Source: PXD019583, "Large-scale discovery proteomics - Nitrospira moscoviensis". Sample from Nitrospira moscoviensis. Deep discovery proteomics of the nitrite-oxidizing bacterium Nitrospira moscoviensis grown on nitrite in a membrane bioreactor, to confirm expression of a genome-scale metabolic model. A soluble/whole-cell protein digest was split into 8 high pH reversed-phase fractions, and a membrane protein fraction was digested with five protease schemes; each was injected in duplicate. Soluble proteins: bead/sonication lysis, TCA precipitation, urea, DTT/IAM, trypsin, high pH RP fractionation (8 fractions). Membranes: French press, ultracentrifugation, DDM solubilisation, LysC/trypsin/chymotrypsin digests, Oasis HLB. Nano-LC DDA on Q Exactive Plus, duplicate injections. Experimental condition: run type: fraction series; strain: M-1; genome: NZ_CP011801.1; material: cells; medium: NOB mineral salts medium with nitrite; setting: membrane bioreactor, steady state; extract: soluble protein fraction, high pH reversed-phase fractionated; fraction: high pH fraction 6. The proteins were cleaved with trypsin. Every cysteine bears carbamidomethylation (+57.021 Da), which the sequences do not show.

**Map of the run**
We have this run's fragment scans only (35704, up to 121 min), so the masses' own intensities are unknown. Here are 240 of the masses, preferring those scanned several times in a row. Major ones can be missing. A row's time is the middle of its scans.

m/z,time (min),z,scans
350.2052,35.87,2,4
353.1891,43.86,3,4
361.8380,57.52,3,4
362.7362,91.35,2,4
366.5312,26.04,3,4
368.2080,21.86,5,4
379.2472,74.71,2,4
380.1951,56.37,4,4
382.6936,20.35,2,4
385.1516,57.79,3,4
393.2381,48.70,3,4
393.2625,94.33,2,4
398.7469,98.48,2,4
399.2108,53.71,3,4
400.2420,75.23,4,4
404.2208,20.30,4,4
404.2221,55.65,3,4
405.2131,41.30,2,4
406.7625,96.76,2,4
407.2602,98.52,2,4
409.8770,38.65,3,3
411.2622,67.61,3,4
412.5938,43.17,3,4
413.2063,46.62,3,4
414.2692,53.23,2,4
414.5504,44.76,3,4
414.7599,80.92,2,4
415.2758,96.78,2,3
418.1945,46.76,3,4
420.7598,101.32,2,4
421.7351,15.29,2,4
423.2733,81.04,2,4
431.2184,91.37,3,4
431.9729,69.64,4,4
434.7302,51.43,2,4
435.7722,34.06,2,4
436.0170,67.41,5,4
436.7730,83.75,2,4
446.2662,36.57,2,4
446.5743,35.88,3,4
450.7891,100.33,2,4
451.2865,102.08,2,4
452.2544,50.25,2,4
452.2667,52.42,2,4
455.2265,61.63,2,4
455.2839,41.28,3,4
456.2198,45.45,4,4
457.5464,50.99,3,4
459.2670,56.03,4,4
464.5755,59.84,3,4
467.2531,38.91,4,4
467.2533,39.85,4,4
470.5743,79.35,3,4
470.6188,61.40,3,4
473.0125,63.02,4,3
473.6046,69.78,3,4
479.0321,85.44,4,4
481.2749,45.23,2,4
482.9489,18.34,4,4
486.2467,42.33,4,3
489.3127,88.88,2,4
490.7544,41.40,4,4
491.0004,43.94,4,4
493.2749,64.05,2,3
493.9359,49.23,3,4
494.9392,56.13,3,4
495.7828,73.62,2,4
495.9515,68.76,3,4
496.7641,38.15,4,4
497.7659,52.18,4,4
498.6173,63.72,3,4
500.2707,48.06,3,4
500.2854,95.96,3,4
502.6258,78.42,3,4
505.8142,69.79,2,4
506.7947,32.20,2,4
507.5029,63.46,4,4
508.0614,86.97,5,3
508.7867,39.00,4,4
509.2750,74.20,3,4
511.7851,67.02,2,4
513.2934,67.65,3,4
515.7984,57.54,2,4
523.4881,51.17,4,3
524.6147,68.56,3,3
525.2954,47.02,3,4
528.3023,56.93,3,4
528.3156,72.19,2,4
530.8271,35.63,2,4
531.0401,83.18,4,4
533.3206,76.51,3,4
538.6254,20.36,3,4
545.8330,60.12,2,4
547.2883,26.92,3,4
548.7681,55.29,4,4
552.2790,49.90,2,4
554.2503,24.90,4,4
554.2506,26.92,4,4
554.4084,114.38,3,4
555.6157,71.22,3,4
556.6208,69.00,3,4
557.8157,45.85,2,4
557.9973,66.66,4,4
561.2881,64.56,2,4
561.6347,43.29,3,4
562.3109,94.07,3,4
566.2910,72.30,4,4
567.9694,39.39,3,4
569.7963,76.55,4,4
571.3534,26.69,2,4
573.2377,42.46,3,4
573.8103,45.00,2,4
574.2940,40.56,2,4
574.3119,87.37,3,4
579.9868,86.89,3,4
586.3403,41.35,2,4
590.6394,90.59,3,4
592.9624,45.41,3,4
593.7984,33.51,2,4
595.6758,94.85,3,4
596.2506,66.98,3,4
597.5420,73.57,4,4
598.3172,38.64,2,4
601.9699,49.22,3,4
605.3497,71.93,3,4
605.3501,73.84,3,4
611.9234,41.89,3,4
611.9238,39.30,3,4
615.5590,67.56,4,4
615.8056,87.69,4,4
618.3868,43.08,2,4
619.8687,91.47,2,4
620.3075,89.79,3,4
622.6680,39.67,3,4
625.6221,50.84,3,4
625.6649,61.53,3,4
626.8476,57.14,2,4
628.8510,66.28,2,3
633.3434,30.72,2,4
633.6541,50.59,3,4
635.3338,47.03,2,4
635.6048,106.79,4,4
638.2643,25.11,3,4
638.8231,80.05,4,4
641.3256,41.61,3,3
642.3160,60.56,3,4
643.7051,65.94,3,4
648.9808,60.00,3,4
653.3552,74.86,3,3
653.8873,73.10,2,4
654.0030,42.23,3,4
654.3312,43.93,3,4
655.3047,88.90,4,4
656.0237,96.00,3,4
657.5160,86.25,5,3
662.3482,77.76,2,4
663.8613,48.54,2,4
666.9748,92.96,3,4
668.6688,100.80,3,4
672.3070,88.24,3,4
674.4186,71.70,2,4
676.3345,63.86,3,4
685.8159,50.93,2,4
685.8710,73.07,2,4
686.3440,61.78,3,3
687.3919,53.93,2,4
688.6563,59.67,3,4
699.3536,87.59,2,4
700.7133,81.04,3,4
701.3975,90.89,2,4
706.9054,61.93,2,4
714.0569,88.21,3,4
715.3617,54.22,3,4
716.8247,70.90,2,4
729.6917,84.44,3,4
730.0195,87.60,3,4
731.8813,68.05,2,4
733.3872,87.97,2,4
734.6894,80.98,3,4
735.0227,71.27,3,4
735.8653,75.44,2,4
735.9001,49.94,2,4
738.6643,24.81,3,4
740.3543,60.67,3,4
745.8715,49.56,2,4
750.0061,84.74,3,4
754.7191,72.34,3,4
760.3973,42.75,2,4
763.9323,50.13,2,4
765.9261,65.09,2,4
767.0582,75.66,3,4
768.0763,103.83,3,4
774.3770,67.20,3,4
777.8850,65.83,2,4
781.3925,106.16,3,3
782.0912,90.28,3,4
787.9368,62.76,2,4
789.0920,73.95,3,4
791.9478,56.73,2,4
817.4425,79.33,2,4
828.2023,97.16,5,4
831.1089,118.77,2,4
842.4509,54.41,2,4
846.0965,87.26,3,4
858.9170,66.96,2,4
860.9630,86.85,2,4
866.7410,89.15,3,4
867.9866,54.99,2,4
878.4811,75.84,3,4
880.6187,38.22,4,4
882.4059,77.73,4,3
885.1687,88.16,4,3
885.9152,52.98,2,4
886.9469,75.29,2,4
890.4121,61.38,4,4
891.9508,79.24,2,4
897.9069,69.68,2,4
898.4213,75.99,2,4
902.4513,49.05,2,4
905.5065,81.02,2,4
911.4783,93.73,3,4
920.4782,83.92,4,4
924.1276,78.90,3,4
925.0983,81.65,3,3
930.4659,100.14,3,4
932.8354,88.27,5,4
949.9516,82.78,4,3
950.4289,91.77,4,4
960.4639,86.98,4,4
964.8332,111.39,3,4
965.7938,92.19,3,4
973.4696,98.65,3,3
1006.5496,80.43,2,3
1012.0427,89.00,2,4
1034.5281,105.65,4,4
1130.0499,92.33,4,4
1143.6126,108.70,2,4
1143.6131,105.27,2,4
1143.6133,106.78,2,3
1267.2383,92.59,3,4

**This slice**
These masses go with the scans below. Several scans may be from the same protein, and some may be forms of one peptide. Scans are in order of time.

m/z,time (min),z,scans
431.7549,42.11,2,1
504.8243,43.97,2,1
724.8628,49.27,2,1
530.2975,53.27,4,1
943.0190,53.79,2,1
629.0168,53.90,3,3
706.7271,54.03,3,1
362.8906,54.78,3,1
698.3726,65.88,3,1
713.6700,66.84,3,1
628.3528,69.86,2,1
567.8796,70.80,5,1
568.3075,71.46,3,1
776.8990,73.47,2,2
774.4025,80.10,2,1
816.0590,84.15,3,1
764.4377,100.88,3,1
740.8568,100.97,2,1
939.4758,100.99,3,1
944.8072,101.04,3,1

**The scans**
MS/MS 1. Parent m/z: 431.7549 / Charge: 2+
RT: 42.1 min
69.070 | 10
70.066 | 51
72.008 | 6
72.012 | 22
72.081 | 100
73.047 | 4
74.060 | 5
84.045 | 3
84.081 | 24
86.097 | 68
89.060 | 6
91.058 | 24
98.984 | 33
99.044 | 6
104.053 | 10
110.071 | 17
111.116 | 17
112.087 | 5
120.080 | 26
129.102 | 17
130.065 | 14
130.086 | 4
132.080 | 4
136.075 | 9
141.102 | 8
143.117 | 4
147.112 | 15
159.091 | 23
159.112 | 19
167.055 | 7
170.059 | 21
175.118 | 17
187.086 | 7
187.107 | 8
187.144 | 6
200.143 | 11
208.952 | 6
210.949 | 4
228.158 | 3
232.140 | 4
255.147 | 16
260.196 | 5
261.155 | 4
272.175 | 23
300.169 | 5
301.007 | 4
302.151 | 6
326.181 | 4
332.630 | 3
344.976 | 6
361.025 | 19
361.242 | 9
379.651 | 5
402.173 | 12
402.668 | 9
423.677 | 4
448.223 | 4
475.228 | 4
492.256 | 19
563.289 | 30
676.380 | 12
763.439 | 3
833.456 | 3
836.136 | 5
Candidate: VSMAITLK
Confidence: very high
Alternatives: none in contention
Annotation: 72.081 imm. V, 86.097 imm. L/I, 84.081 imm. K-NH3, 159.112 a2, 129.102 y1-H2O, 147.112 y1, 104.053 imm. M, 361.242 y3, 187.107 b2, 74.060 imm. T, 260.196 y2, 130.086 y1-NH3, 763.439 y7

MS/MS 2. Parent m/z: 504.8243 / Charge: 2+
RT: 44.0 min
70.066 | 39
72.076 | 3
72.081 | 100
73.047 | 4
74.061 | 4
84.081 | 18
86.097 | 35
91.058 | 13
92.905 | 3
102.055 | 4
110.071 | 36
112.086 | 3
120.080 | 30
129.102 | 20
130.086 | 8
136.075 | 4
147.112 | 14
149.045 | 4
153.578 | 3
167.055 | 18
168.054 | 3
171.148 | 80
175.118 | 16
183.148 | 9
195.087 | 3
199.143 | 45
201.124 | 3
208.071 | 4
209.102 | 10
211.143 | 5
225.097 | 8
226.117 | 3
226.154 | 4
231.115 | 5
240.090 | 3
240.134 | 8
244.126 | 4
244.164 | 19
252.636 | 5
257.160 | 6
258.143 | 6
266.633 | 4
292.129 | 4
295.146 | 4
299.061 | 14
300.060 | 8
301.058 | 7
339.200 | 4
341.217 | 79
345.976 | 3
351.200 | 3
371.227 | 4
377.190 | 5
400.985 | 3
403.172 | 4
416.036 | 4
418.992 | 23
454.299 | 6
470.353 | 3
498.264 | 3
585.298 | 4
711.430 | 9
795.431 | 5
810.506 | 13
Candidate: VVVGSILPPK
Confidence: very high
Alternatives: none in contention
Annotation: 72.081 imm. V, 171.148 a2, 341.217 y3, 199.143 b2, 70.066 imm. P, 86.097 imm. L/I, 129.102 y1-H2O, 244.164 y2, 84.081 imm. K-NH3, 147.112 y1, 810.506 y8, 711.430 y7, 183.148 LP-CO internal, 130.086 y1-NH3, 240.134 GSI-H2O internal, 454.299 y4, 258.143 GSI internal, 211.143 LP internal, 371.227 GSIL internal, 226.154 y2-H2O, 244.126 VGS internal, 201.124 SI internal, 226.117 VGS-H2O internal

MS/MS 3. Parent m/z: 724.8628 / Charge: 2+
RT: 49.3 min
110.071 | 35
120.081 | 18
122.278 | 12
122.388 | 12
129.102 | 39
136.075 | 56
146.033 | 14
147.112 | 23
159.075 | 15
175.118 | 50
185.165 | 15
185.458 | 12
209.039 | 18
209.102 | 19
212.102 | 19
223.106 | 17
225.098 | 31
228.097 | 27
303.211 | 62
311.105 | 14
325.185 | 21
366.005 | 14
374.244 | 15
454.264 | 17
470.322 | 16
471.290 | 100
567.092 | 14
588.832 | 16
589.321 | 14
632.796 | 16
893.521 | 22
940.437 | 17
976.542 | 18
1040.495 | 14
Candidate: ASSYM[Oxidation]FFKPNLK
Confidence: high
Alternatives: none in contention
Annotation: 471.290 y4, 136.075 imm. Y, 129.102 y1-H2O, 228.097 b3-H2O, 147.112 y1, 893.521 y7, 325.185 PNL internal, 120.081 imm. F, 454.264 y4-NH3, 159.075 b2

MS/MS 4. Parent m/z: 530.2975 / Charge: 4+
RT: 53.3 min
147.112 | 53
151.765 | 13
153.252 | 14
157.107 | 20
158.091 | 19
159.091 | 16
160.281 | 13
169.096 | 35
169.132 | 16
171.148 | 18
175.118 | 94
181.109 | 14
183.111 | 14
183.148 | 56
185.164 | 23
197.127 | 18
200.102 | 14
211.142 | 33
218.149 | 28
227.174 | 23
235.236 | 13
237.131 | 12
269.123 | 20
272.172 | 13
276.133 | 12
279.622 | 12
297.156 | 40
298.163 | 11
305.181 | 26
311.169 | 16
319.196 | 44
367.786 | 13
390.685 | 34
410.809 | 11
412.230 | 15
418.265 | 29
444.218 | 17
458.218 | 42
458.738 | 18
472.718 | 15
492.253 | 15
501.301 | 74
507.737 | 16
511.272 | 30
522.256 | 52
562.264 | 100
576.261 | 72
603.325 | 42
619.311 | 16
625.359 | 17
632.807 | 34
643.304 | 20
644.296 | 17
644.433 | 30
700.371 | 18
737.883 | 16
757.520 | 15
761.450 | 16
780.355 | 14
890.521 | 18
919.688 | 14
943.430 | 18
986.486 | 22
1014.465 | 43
Candidate: VREEEHYAHLPLIIVTAK
Confidence: very high
Alternatives: none in contention
Annotation: 576.261 b9++, 147.112 y1, 319.196 y3, 1014.465 b8, 390.685 b6++, 632.807 b10++, 644.433 y6, 418.265 y4, 218.149 y2, 643.304 b5, 943.430 b7, 737.883 b12++, 507.737 b8++, 757.520 y7, 492.253 b12+++, 780.355 b6

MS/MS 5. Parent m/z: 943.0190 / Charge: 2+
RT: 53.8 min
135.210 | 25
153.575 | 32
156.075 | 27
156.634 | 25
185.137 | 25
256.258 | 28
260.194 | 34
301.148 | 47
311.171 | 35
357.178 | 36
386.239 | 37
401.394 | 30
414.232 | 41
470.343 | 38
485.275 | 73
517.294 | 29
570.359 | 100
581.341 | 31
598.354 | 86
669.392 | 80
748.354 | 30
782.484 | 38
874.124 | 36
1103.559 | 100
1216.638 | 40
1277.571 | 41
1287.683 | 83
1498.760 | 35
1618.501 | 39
Candidate: KGDIAIAISTSGNSPNVLK
Confidence: high
Alternatives: none in contention
Annotation: 1103.559 y11, 570.359 y5, 598.354 b6, 1287.683 y13, 669.392 b7, 485.275 b5, 301.148 b3, 414.232 b4, 1216.638 y12, 782.484 b8, 386.239 a4, 357.178 GDIA internal, 311.171 PNV internal, 260.194 y2

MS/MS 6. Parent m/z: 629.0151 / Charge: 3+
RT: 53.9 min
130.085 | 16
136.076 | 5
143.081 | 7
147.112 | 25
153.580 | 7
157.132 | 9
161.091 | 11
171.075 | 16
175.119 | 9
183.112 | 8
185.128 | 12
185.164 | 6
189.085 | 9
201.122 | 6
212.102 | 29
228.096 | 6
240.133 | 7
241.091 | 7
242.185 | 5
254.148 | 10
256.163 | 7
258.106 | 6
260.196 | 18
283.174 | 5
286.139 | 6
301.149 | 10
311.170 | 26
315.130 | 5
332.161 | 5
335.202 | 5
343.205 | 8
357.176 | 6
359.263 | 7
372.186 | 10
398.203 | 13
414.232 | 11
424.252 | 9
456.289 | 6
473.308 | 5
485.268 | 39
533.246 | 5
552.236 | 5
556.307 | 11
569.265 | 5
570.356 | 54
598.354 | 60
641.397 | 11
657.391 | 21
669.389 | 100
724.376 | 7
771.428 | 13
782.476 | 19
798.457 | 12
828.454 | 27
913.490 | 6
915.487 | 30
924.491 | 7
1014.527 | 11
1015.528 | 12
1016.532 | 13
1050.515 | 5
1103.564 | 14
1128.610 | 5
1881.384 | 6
The same neutral mass as scan 5, at another charge and at about the same time. Recurring here: that scan's b4, b5, b6, b7, b8, y2, y5 and y11.
Candidate: KGDIAIAISTSGNSPNVLK
Confidence: very high
Alternatives: none in contention
Annotation: 669.389 b7, 598.354 b6, 570.356 y5, 485.268 b5, 915.487 y9, 212.102 PN internal, 828.454 y8, 311.170 PNV internal, 147.112 y1, 657.391 y6, 782.476 b8, 260.196 y2, 130.085 y1-NH3, 171.075 ST-H2O internal, 1103.564 y11, 771.428 y7, 1016.532 y10, 398.203 SPNV internal, 185.128 IA internal, 161.091 ST-CO internal, 414.232 b4, 641.397 a7, 301.149 b3, 157.132 IA-CO internal, 424.252 PNVL internal, 189.085 ST internal, 183.112 IS-H2O internal, 256.163 AIA internal, 359.263 y3, 286.139 GDI internal, 357.176 GDIA internal, 201.122 IS internal, 335.202 b7++, 242.185 y2-H2O, 473.308 y4

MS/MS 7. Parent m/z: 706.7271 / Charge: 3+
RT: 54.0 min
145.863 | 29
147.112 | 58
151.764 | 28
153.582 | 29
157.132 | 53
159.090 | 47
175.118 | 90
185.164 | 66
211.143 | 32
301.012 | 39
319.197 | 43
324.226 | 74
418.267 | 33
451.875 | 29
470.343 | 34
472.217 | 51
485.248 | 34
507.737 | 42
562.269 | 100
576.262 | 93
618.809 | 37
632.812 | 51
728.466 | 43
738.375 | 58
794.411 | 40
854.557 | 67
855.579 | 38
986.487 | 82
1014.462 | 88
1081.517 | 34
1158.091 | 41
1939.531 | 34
The same neutral mass as scan 4, at another charge. Shared peaks include that scan's b8, b8++, b9++, b10++, y1, y3 and y4.
Candidate: VREEEHYAHLPLIIVTAK
Confidence: high
Alternatives: none in contention
Annotation: 576.262 b9++, 1014.462 b8, 324.226 LPL internal, 854.557 y8, 147.112 y1, 472.217 b7++, 632.812 b10++, 319.197 y3, 507.737 b8++, 794.411 b13++, 485.248 YAHL internal, 418.267 y4

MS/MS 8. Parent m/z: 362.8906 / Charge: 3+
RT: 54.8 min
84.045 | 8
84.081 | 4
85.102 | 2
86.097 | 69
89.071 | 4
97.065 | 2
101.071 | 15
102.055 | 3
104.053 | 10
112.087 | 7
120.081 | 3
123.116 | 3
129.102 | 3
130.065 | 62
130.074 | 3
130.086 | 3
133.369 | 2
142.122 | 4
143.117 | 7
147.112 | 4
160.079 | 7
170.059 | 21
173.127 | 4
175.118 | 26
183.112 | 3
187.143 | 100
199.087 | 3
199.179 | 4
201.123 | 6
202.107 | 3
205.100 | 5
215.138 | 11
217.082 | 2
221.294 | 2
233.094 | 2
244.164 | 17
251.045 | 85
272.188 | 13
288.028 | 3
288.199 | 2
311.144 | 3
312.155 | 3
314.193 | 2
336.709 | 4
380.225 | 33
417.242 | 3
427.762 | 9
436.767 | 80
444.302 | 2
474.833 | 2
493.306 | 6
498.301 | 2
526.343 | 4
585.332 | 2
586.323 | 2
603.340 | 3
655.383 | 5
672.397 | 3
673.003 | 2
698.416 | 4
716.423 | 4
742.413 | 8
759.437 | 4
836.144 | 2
Candidate: TLLSEVLRR
Confidence: very high
Alternatives: none in contention
Annotation: 187.143 a2, 436.767 y7++, 86.097 imm. L/I, 380.225 y6++, 175.118 y1, 272.188 y4++, 215.138 b2, 427.762 y7-H2O++, 742.413 y6-NH3, 84.045 imm. E-H2O, 112.087 imm. R-NH3, 493.306 y8++, 201.123 LS internal, 655.383 y5-NH3, 173.127 LS-CO internal, 336.709 y5++, 759.437 y6, 526.343 y4-NH3, 102.055 imm. E, 183.112 LS-H2O internal, 217.082 SE internal, 444.302 y3, 498.301 EVLR internal, 314.193 y2-NH3

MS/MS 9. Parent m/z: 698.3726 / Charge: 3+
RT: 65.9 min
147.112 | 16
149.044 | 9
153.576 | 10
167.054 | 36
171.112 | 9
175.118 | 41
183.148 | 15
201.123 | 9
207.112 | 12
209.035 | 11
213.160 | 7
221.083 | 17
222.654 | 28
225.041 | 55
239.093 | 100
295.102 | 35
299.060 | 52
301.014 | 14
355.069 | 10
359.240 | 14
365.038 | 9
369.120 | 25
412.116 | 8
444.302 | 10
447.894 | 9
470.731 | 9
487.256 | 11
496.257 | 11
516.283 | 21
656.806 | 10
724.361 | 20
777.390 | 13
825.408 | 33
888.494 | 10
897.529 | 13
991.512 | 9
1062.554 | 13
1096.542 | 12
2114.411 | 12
Candidate: AYRESLGLTAPEFVDLRR
Confidence: high
Alternatives: none in contention
Annotation: 175.118 y1, 825.408 b15++, 222.654 y3++, 516.283 y8++, 1062.554 b10, 777.390 b7, 207.112 a2, 487.256 b9-H2O++, 496.257 b9++, 444.302 y3, 991.512 b9

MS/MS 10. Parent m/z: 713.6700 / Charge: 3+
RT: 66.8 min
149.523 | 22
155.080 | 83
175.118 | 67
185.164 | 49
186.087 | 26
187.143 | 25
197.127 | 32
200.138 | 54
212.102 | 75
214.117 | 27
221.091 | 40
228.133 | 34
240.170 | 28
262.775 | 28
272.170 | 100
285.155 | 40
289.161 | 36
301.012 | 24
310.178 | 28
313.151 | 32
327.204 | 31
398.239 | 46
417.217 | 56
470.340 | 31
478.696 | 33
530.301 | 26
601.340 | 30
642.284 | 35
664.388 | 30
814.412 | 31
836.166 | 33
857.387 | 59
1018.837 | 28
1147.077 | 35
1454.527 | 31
Candidate: TGPGIPNEQDMFNHAIQGGR
Confidence: high
Alternatives: none in contention
Annotation: 212.102 GPG internal, 175.118 y1, 857.387 y15++, 417.217 y4, 285.155 a4, 289.161 y3, 228.133 a3, 313.151 b4, 601.340 y6, 530.301 y5

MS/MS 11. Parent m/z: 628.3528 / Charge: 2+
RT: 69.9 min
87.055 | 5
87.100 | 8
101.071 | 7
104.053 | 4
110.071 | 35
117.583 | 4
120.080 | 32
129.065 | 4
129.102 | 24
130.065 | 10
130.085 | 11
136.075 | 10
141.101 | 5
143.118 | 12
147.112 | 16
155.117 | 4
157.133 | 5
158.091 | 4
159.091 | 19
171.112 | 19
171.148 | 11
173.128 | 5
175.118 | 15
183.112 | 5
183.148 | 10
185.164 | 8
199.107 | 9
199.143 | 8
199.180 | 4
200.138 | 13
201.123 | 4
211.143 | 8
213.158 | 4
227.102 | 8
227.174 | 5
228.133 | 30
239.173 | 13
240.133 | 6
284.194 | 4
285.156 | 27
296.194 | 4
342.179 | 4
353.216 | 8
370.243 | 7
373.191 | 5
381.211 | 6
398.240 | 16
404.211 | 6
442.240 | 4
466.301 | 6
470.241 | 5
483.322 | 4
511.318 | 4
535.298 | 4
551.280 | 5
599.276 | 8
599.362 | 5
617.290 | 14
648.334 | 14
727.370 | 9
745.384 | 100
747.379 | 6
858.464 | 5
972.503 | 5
Candidate: IGINIPPFGAEK
Confidence: very high
Alternatives: none in contention
Annotation: 745.384 y7, 120.080 imm. F, 285.156 GIN internal, 129.102 y1-H2O, 171.112 b2, 398.240 b4, 147.112 y1, 648.334 y6, 143.118 a2, 130.085 y1-NH3, 727.370 y7-H2O, 599.276 PPFGAE internal, 370.243 a4, 404.211 y4, 381.211 b4-NH3, 373.191 y7++, 470.241 PPFGA internal, 858.464 y8, 87.055 imm. N, 551.280 y5, 972.503 y9, 342.179 PPF internal, 511.318 b5, 284.194 b3, 483.322 a5

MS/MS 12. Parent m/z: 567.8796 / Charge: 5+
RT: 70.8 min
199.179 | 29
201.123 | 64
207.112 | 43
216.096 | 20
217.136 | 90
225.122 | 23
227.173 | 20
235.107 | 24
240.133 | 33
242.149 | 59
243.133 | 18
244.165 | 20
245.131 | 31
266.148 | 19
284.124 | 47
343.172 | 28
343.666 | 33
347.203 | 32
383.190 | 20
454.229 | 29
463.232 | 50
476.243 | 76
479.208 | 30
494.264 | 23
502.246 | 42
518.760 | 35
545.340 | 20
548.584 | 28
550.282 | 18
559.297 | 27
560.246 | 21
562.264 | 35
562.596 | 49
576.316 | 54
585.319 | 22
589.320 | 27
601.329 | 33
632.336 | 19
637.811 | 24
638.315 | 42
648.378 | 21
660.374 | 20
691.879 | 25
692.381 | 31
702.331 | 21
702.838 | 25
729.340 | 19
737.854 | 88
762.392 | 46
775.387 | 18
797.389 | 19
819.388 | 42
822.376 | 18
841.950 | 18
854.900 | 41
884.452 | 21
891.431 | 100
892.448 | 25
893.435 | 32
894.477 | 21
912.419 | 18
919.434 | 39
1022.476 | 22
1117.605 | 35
Candidate: MKELVPADLEAYAETHSMSESAIRR at M+1
Confidence: high
Alternatives: none in contention
Annotation: 891.431 b16-NH3++, 737.854 y13++, 284.124 PAD internal, 638.315 y11++ isotope, 819.388 y14++, 854.900 y15++, 919.434 y16++, 518.760 y9++, 601.329 b5, 702.838 y12++ isotope, 637.811 y11++, 702.331 y12++, 884.452 b8, 383.190 VPAD internal, 729.340 y13-NH3++

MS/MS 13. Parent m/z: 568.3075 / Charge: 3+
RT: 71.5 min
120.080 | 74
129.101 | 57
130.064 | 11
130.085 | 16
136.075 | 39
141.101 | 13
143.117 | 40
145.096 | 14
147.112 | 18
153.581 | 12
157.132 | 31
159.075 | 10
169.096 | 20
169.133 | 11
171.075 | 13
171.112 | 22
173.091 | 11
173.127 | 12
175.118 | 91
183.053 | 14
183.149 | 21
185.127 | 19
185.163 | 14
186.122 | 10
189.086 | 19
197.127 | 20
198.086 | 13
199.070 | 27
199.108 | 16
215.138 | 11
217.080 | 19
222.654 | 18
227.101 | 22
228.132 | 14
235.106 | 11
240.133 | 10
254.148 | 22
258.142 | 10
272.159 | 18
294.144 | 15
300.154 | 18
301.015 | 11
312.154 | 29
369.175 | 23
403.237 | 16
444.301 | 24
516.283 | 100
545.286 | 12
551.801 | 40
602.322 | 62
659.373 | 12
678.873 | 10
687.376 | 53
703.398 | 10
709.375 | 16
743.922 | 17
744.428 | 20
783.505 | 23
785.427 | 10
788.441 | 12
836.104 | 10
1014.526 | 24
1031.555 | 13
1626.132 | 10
Against scan 9, the neutral mass is about 390.20 Da lighter. Shared peaks include scan 9's y1, y3, y3++ and y8++.
Candidate: ESLGLTAPEFVDLRR
Confidence: very high
Alternatives: none in contention
Annotation: 516.283 y8++, 175.118 y1, 120.080 imm. F, 602.322 y10++, 687.376 y12++, 551.801 y9++, 143.117 LG-CO internal, 312.154 b3-H2O, 199.070 b2-H2O, 444.301 y3, 1014.526 y8-NH3, 369.175 b4-H2O, 171.112 LG internal, 227.101 PE internal, 254.148 GLT-H2O internal, 197.127 LT-H2O internal, 169.096 AP internal, 744.428 y13++ isotope, 189.086 a2, 217.080 b2, 272.159 GLT internal, 222.654 y3++, 743.922 y13++, 403.237 y6++, 199.108 PE-CO internal, 145.096 TA-CO internal, 141.101 AP-CO internal, 1031.555 y8, 788.441 y6-NH3, 173.091 TA internal, 215.138 LT internal, 258.142 SLG internal, 240.133 SLG-H2O internal

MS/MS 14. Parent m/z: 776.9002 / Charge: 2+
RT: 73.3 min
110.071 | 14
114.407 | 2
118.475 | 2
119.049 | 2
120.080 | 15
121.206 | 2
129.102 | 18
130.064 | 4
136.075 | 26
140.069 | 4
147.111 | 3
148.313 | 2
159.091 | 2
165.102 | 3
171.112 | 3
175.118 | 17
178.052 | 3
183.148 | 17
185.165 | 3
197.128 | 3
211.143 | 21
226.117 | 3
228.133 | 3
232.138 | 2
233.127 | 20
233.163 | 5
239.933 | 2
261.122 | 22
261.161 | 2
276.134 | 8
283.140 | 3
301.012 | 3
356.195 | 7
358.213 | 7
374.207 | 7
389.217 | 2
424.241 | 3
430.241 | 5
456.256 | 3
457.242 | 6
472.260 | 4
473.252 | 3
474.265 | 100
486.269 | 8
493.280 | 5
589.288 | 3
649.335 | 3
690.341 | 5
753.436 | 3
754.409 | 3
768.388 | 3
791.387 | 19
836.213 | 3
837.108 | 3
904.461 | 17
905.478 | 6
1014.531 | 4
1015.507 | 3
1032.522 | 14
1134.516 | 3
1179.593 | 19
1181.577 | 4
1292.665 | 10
Candidate: YPLFQLTTDPTTR
Confidence: very high
Alternatives: none in contention
Annotation: 474.265 y4, 136.075 imm. Y, 261.122 b2, 211.143 PL internal, 233.127 a2, 1179.593 y10, 791.387 y7, 175.118 y1, 183.148 PL-CO internal, 904.461 y8, 120.080 imm. F, 1032.522 y9, 1292.665 y11, 486.269 PLFQ internal, 276.134 FQ internal, 374.207 b3, 358.213 PLF internal, 356.195 b3-H2O, 457.242 y4-NH3, 690.341 y6, 1014.531 y9-H2O, 1015.507 y9-NH3, 589.288 y5, 768.388 p-NH3++, 456.256 y4-H2O, 649.335 b5, 389.217 LFQ internal

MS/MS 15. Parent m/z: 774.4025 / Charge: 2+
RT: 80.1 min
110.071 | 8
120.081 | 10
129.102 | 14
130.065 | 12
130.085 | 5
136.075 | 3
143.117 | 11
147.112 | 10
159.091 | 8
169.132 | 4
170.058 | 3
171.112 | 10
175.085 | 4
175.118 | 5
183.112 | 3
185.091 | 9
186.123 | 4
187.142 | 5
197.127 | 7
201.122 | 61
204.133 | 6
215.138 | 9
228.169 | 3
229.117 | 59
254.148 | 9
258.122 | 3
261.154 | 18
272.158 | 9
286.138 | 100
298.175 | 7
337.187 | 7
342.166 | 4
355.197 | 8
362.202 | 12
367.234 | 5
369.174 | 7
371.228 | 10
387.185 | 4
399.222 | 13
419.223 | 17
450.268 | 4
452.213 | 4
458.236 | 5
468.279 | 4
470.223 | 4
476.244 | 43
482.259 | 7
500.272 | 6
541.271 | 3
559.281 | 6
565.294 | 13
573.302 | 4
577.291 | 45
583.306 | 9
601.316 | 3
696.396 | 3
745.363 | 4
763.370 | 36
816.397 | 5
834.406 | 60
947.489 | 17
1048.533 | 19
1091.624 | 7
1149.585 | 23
Candidate: DLGLTTIAWTGGTGGK
Confidence: very high
Alternatives: none in contention
Annotation: 286.138 b3, 201.122 a2, 834.406 y9, 229.117 b2, 577.291 y7, 476.244 y6, 763.370 y8, 1149.585 y12, 1048.533 y11, 261.154 y3, 947.489 y10, 419.223 y5, 129.102 y1-H2O, 399.222 b4, 362.202 y4, 143.117 LG-CO internal, 371.228 a4, 171.112 LG internal, 147.112 y1, 272.158 GLT internal, 254.148 GLT-H2O internal, 583.306 b6-H2O, 215.138 LT internal, 159.091 imm. W, 482.259 b5-H2O, 197.127 LT-H2O internal, 559.281 y7-H2O, 204.133 y2, 500.272 b5, 458.236 y6-H2O, 130.085 y1-NH3, 816.397 y9-H2O, 187.142 LT-CO internal, 186.123 y2-H2O, 745.363 y8-H2O, 601.316 b6, 258.122 AW internal, 696.396 b7-H2O

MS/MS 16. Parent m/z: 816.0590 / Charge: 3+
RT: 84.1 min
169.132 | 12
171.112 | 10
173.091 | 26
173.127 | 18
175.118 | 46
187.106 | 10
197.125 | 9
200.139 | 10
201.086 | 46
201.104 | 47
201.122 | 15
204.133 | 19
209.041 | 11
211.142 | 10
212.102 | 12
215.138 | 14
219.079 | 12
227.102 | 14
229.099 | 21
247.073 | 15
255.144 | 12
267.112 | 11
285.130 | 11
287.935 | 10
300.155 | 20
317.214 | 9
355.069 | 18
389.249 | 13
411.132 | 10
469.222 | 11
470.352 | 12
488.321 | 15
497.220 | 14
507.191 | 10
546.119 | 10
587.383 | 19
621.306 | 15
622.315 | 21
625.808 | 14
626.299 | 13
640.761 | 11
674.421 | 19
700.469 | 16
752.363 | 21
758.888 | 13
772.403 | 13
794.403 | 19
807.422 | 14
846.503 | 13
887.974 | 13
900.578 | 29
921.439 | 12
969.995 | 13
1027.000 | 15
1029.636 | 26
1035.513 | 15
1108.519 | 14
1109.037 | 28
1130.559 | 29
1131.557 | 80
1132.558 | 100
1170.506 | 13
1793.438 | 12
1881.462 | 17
Candidate: no peptide assigned

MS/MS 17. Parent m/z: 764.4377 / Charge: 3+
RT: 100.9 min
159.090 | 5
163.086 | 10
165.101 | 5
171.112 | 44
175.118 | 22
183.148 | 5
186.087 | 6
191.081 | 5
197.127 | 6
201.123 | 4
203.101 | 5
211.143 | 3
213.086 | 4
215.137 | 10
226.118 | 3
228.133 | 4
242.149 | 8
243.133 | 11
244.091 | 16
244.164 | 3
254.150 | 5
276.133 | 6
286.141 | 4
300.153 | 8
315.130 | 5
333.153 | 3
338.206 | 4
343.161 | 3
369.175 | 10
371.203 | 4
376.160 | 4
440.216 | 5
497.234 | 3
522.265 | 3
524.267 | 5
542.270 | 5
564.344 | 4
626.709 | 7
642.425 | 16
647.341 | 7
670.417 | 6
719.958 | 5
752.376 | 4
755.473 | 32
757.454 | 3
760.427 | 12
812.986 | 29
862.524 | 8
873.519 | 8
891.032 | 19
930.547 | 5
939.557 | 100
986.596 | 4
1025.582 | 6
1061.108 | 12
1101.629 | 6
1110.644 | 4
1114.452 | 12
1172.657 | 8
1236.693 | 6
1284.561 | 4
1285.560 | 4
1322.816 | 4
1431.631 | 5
Candidate: AVAGDPGVDAVLVTIRDGVLVVR
Confidence: very high
Alternatives: none in contention
Annotation: 939.557 y18++, 171.112 b2, 755.473 y14++, 812.986 y15++, 175.118 y1, 891.032 y17++, 244.091 AGD internal, 642.425 y6, 1061.108 y21++, 369.175 DPGV internal, 215.137 TI internal, 862.524 y16++, 242.149 b3, 197.127 TI-H2O internal, 1101.629 y22-H2O++, 670.417 y12++, 1025.582 y20++, 254.150 PGV internal, 930.547 y18-H2O++, 719.958 y13++, 1110.644 y22++, 564.344 y10++, 213.086 DP internal, 286.141 VDA internal, 201.123 VT internal, 1322.816 y12-NH3, 228.133 VAG internal, 757.454 y7, 343.161 VAGD internal

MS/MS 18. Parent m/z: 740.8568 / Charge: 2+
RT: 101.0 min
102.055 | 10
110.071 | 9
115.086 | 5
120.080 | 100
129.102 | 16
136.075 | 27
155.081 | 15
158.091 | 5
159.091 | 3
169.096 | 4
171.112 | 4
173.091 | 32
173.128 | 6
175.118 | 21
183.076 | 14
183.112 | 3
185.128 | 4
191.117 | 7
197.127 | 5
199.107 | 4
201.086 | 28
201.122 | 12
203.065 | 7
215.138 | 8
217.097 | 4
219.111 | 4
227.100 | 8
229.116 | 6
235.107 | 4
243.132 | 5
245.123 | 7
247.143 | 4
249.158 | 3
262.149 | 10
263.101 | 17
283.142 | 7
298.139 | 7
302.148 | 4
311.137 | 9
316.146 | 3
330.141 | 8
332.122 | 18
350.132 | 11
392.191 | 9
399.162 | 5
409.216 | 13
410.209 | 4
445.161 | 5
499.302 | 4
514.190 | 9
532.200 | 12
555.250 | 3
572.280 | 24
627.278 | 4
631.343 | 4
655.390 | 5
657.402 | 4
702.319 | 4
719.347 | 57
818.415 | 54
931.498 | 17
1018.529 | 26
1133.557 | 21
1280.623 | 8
Candidate: EAFDSLVFYFSR
Confidence: very high
Alternatives: none in contention
Annotation: 120.080 imm. F, 719.347 y5, 818.415 y6, 173.091 a2, 201.086 b2, 136.075 imm. Y, 1018.529 y8, 572.280 y4, 1133.557 y9, 175.118 y1, 332.122 FDS-H2O internal, 931.498 y7, 263.101 FD internal, 183.076 b2-H2O, 409.216 y3, 532.200 b5-H2O, 201.122 SL internal, 350.132 FDS internal, 262.149 y2, 102.055 a1, 311.137 FY internal, 392.191 y3-NH3, 1280.623 y10, 330.141 b3-H2O, 283.142 FY-CO internal, 203.065 DS internal, 245.123 y2-NH3, 298.139 DSL-H2O internal, 191.117 AF-CO internal, 173.128 SL-CO internal, 158.091 y1-NH3, 702.319 y5-NH3, 235.107 FS internal, 217.097 FS-H2O internal, 247.143 VF internal, 219.111 AF internal, 555.250 y4-NH3, 183.112 SL-H2O internal, 316.146 DSL internal

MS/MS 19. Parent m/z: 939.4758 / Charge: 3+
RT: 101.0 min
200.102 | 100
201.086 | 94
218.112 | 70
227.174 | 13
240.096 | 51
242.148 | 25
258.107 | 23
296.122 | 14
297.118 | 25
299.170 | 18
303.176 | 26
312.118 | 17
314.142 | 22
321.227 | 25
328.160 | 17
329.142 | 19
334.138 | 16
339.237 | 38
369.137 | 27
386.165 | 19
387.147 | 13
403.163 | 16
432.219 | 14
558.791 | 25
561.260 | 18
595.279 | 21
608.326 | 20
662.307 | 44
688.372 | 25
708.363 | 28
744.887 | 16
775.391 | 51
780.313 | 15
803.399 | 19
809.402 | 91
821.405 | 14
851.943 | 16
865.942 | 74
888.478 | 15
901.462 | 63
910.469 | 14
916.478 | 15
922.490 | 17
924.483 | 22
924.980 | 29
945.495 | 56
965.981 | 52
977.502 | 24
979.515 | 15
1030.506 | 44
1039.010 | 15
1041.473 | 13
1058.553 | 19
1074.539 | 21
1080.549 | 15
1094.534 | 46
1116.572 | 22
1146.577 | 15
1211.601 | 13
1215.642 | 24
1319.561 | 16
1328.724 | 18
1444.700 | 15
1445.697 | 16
Candidate: IQESHITLGHVLCELAEEQLLGQQA
Confidence: very high
Alternatives: none in contention
Annotation: 200.102 y2-H2O, 201.086 y2-NH3, 865.942 b15++, 218.112 y2, 901.462 b16++, 965.981 b17++, 240.096 QE-H2O internal, 1094.534 b19++, 1030.506 b18++, 708.363 b6, 369.137 EEQ-H2O internal, 558.791 b10++, 242.148 b2, 1215.642 b11, 258.107 QE internal, 314.142 GQQ internal, 1116.572 b10, 595.279 b5, 608.326 b11++, 329.142 y3-NH3, 386.165 y4-NH3, 299.170 LGQ internal, 1328.724 b12, 922.490 b8, 328.160 y3-H2O, 744.887 b13++, 403.163 LCE internal, 979.515 b9, 227.174 LL internal, 387.147 EEQ internal

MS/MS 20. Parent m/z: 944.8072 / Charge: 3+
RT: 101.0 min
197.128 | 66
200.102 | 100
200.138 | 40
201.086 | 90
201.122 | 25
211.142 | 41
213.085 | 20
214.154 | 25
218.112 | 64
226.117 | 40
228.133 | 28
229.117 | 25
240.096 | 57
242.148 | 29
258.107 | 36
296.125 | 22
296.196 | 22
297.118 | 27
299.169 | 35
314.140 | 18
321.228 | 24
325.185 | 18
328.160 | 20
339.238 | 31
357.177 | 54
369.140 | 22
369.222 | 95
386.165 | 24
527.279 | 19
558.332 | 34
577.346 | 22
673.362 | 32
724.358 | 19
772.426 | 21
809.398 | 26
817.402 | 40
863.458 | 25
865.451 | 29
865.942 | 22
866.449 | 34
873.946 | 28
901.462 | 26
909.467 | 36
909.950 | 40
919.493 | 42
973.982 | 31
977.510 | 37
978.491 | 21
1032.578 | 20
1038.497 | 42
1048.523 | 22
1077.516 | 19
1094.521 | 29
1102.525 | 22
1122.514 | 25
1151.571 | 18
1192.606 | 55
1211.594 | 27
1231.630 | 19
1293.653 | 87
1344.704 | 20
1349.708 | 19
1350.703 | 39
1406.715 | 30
Candidate: IQESH[Oxidation]ITLGHVLCELAEEQLLGQQA
Confidence: very low
Alternatives: none in contention
Annotation: 200.102 y2-H2O, 201.086 y2-NH3, 218.112 y2, 1038.497 b18++, 817.402 b14++, 977.510 b9-H2O, 909.467 b16++, 299.169 LGQ internal, 973.982 b17++, 242.148 b2, 873.946 b15++, 214.154 a2, 386.165 y4-NH3, 1102.525 b19++, 978.491 b9-NH3, 328.160 y3-H2O, 1344.704 b12, 724.358 b6, 1231.630 b11

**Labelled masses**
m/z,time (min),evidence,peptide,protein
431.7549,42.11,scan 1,VSMAITLK,"Putative Response regulator, CheY-like (A0A0K2GD68)"
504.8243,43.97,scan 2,VVVGSILPPK,Band 7 domain-containing protein (A0A0K2G9F0)
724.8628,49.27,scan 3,ASSYM[Oxidation]FFKPNLK,Lipoprotein (A0A0K2GCM1)
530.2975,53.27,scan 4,VREEEHYAHLPLIIVTAK,"Putative Response regulator, CheY-like (A0A0K2GD68)"
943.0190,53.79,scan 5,KGDIAIAISTSGNSPNVLK,gmhA
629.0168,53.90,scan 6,KGDIAIAISTSGNSPNVLK,gmhA
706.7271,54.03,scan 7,VREEEHYAHLPLIIVTAK,"Putative Response regulator, CheY-like (A0A0K2GD68)"
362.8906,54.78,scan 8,TLLSEVLRR,"Putative Response regulator, CheY-like (A0A0K2GD68)"
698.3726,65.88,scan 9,AYRESLGLTAPEFVDLRR,Band 7 domain-containing protein (A0A0K2G9F0)
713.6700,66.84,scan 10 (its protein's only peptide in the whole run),TGPGIPNEQDMFNHAIQGGR,cellulase (A0A0K2G933) (rests on one peptide)
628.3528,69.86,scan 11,IGINIPPFGAEK,Band 7 domain-containing protein (A0A0K2G9F0)
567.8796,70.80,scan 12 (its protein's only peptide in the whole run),MKELVPADLEAYAETHSMSESAIRR at M+1,mdmC (rests on one peptide)
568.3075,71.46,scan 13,ESLGLTAPEFVDLRR,Band 7 domain-containing protein (A0A0K2G9F0)
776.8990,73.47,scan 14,YPLFQLTTDPTTR,Band 7 domain-containing protein (A0A0K2G9F0)
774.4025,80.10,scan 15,DLGLTTIAWTGGTGGK,gmhA
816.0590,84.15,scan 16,not assigned,-
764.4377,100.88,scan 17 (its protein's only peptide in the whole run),AVAGDPGVDAVLVTIRDGVLVVR,mdmC (rests on one peptide)
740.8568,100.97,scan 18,EAFDSLVFYFSR,Lipoprotein (A0A0K2GCM1)
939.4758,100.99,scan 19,IQESHITLGHVLCELAEEQLLGQQA,gmhA
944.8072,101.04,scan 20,IQESH[Oxidation]ITLGHVLCELAEEQLLGQQA (only a guess),"gmhA, if the peptide is right"

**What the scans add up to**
- Scans 1, 4, 7 and 8: 3 peptides of Putative Response regulator, CheY-like (NITMOv2_2130, A0A0K2GD68). These scans cover residues 14-22, 73-90 and 121-128 of its 210 residues.
- Scans 2, 9, 11, 13 and 14: 5 peptides of Band 7 domain-containing protein (NITMOv2_1147, A0A0K2G9F0). These scans cover residues 135-147, 175-184, 226-243 and 267-278 of its 278 residues.
- Scans 3 and 18: 2 peptides of Lipoprotein (NITMOv2_2289, A0A0K2GCM1). These scans cover residues 92-103 and 171-182 of its 205 residues.
- Scans 5, 6, 15 and 19: 3 peptides of Phosphoheptose isomerase (gmhA, A0A0K2GJ66). These scans cover residues 109-127, 134-149 and 168-192 of its 192 residues. Scan 20 may belong here too.
- Scans 12 and 17: 2 peptides of O-methyltransferase MdmC (mdmC, A0A0K2G8R7). These scans cover residues 1-25 and 189-211 of its 213 residues.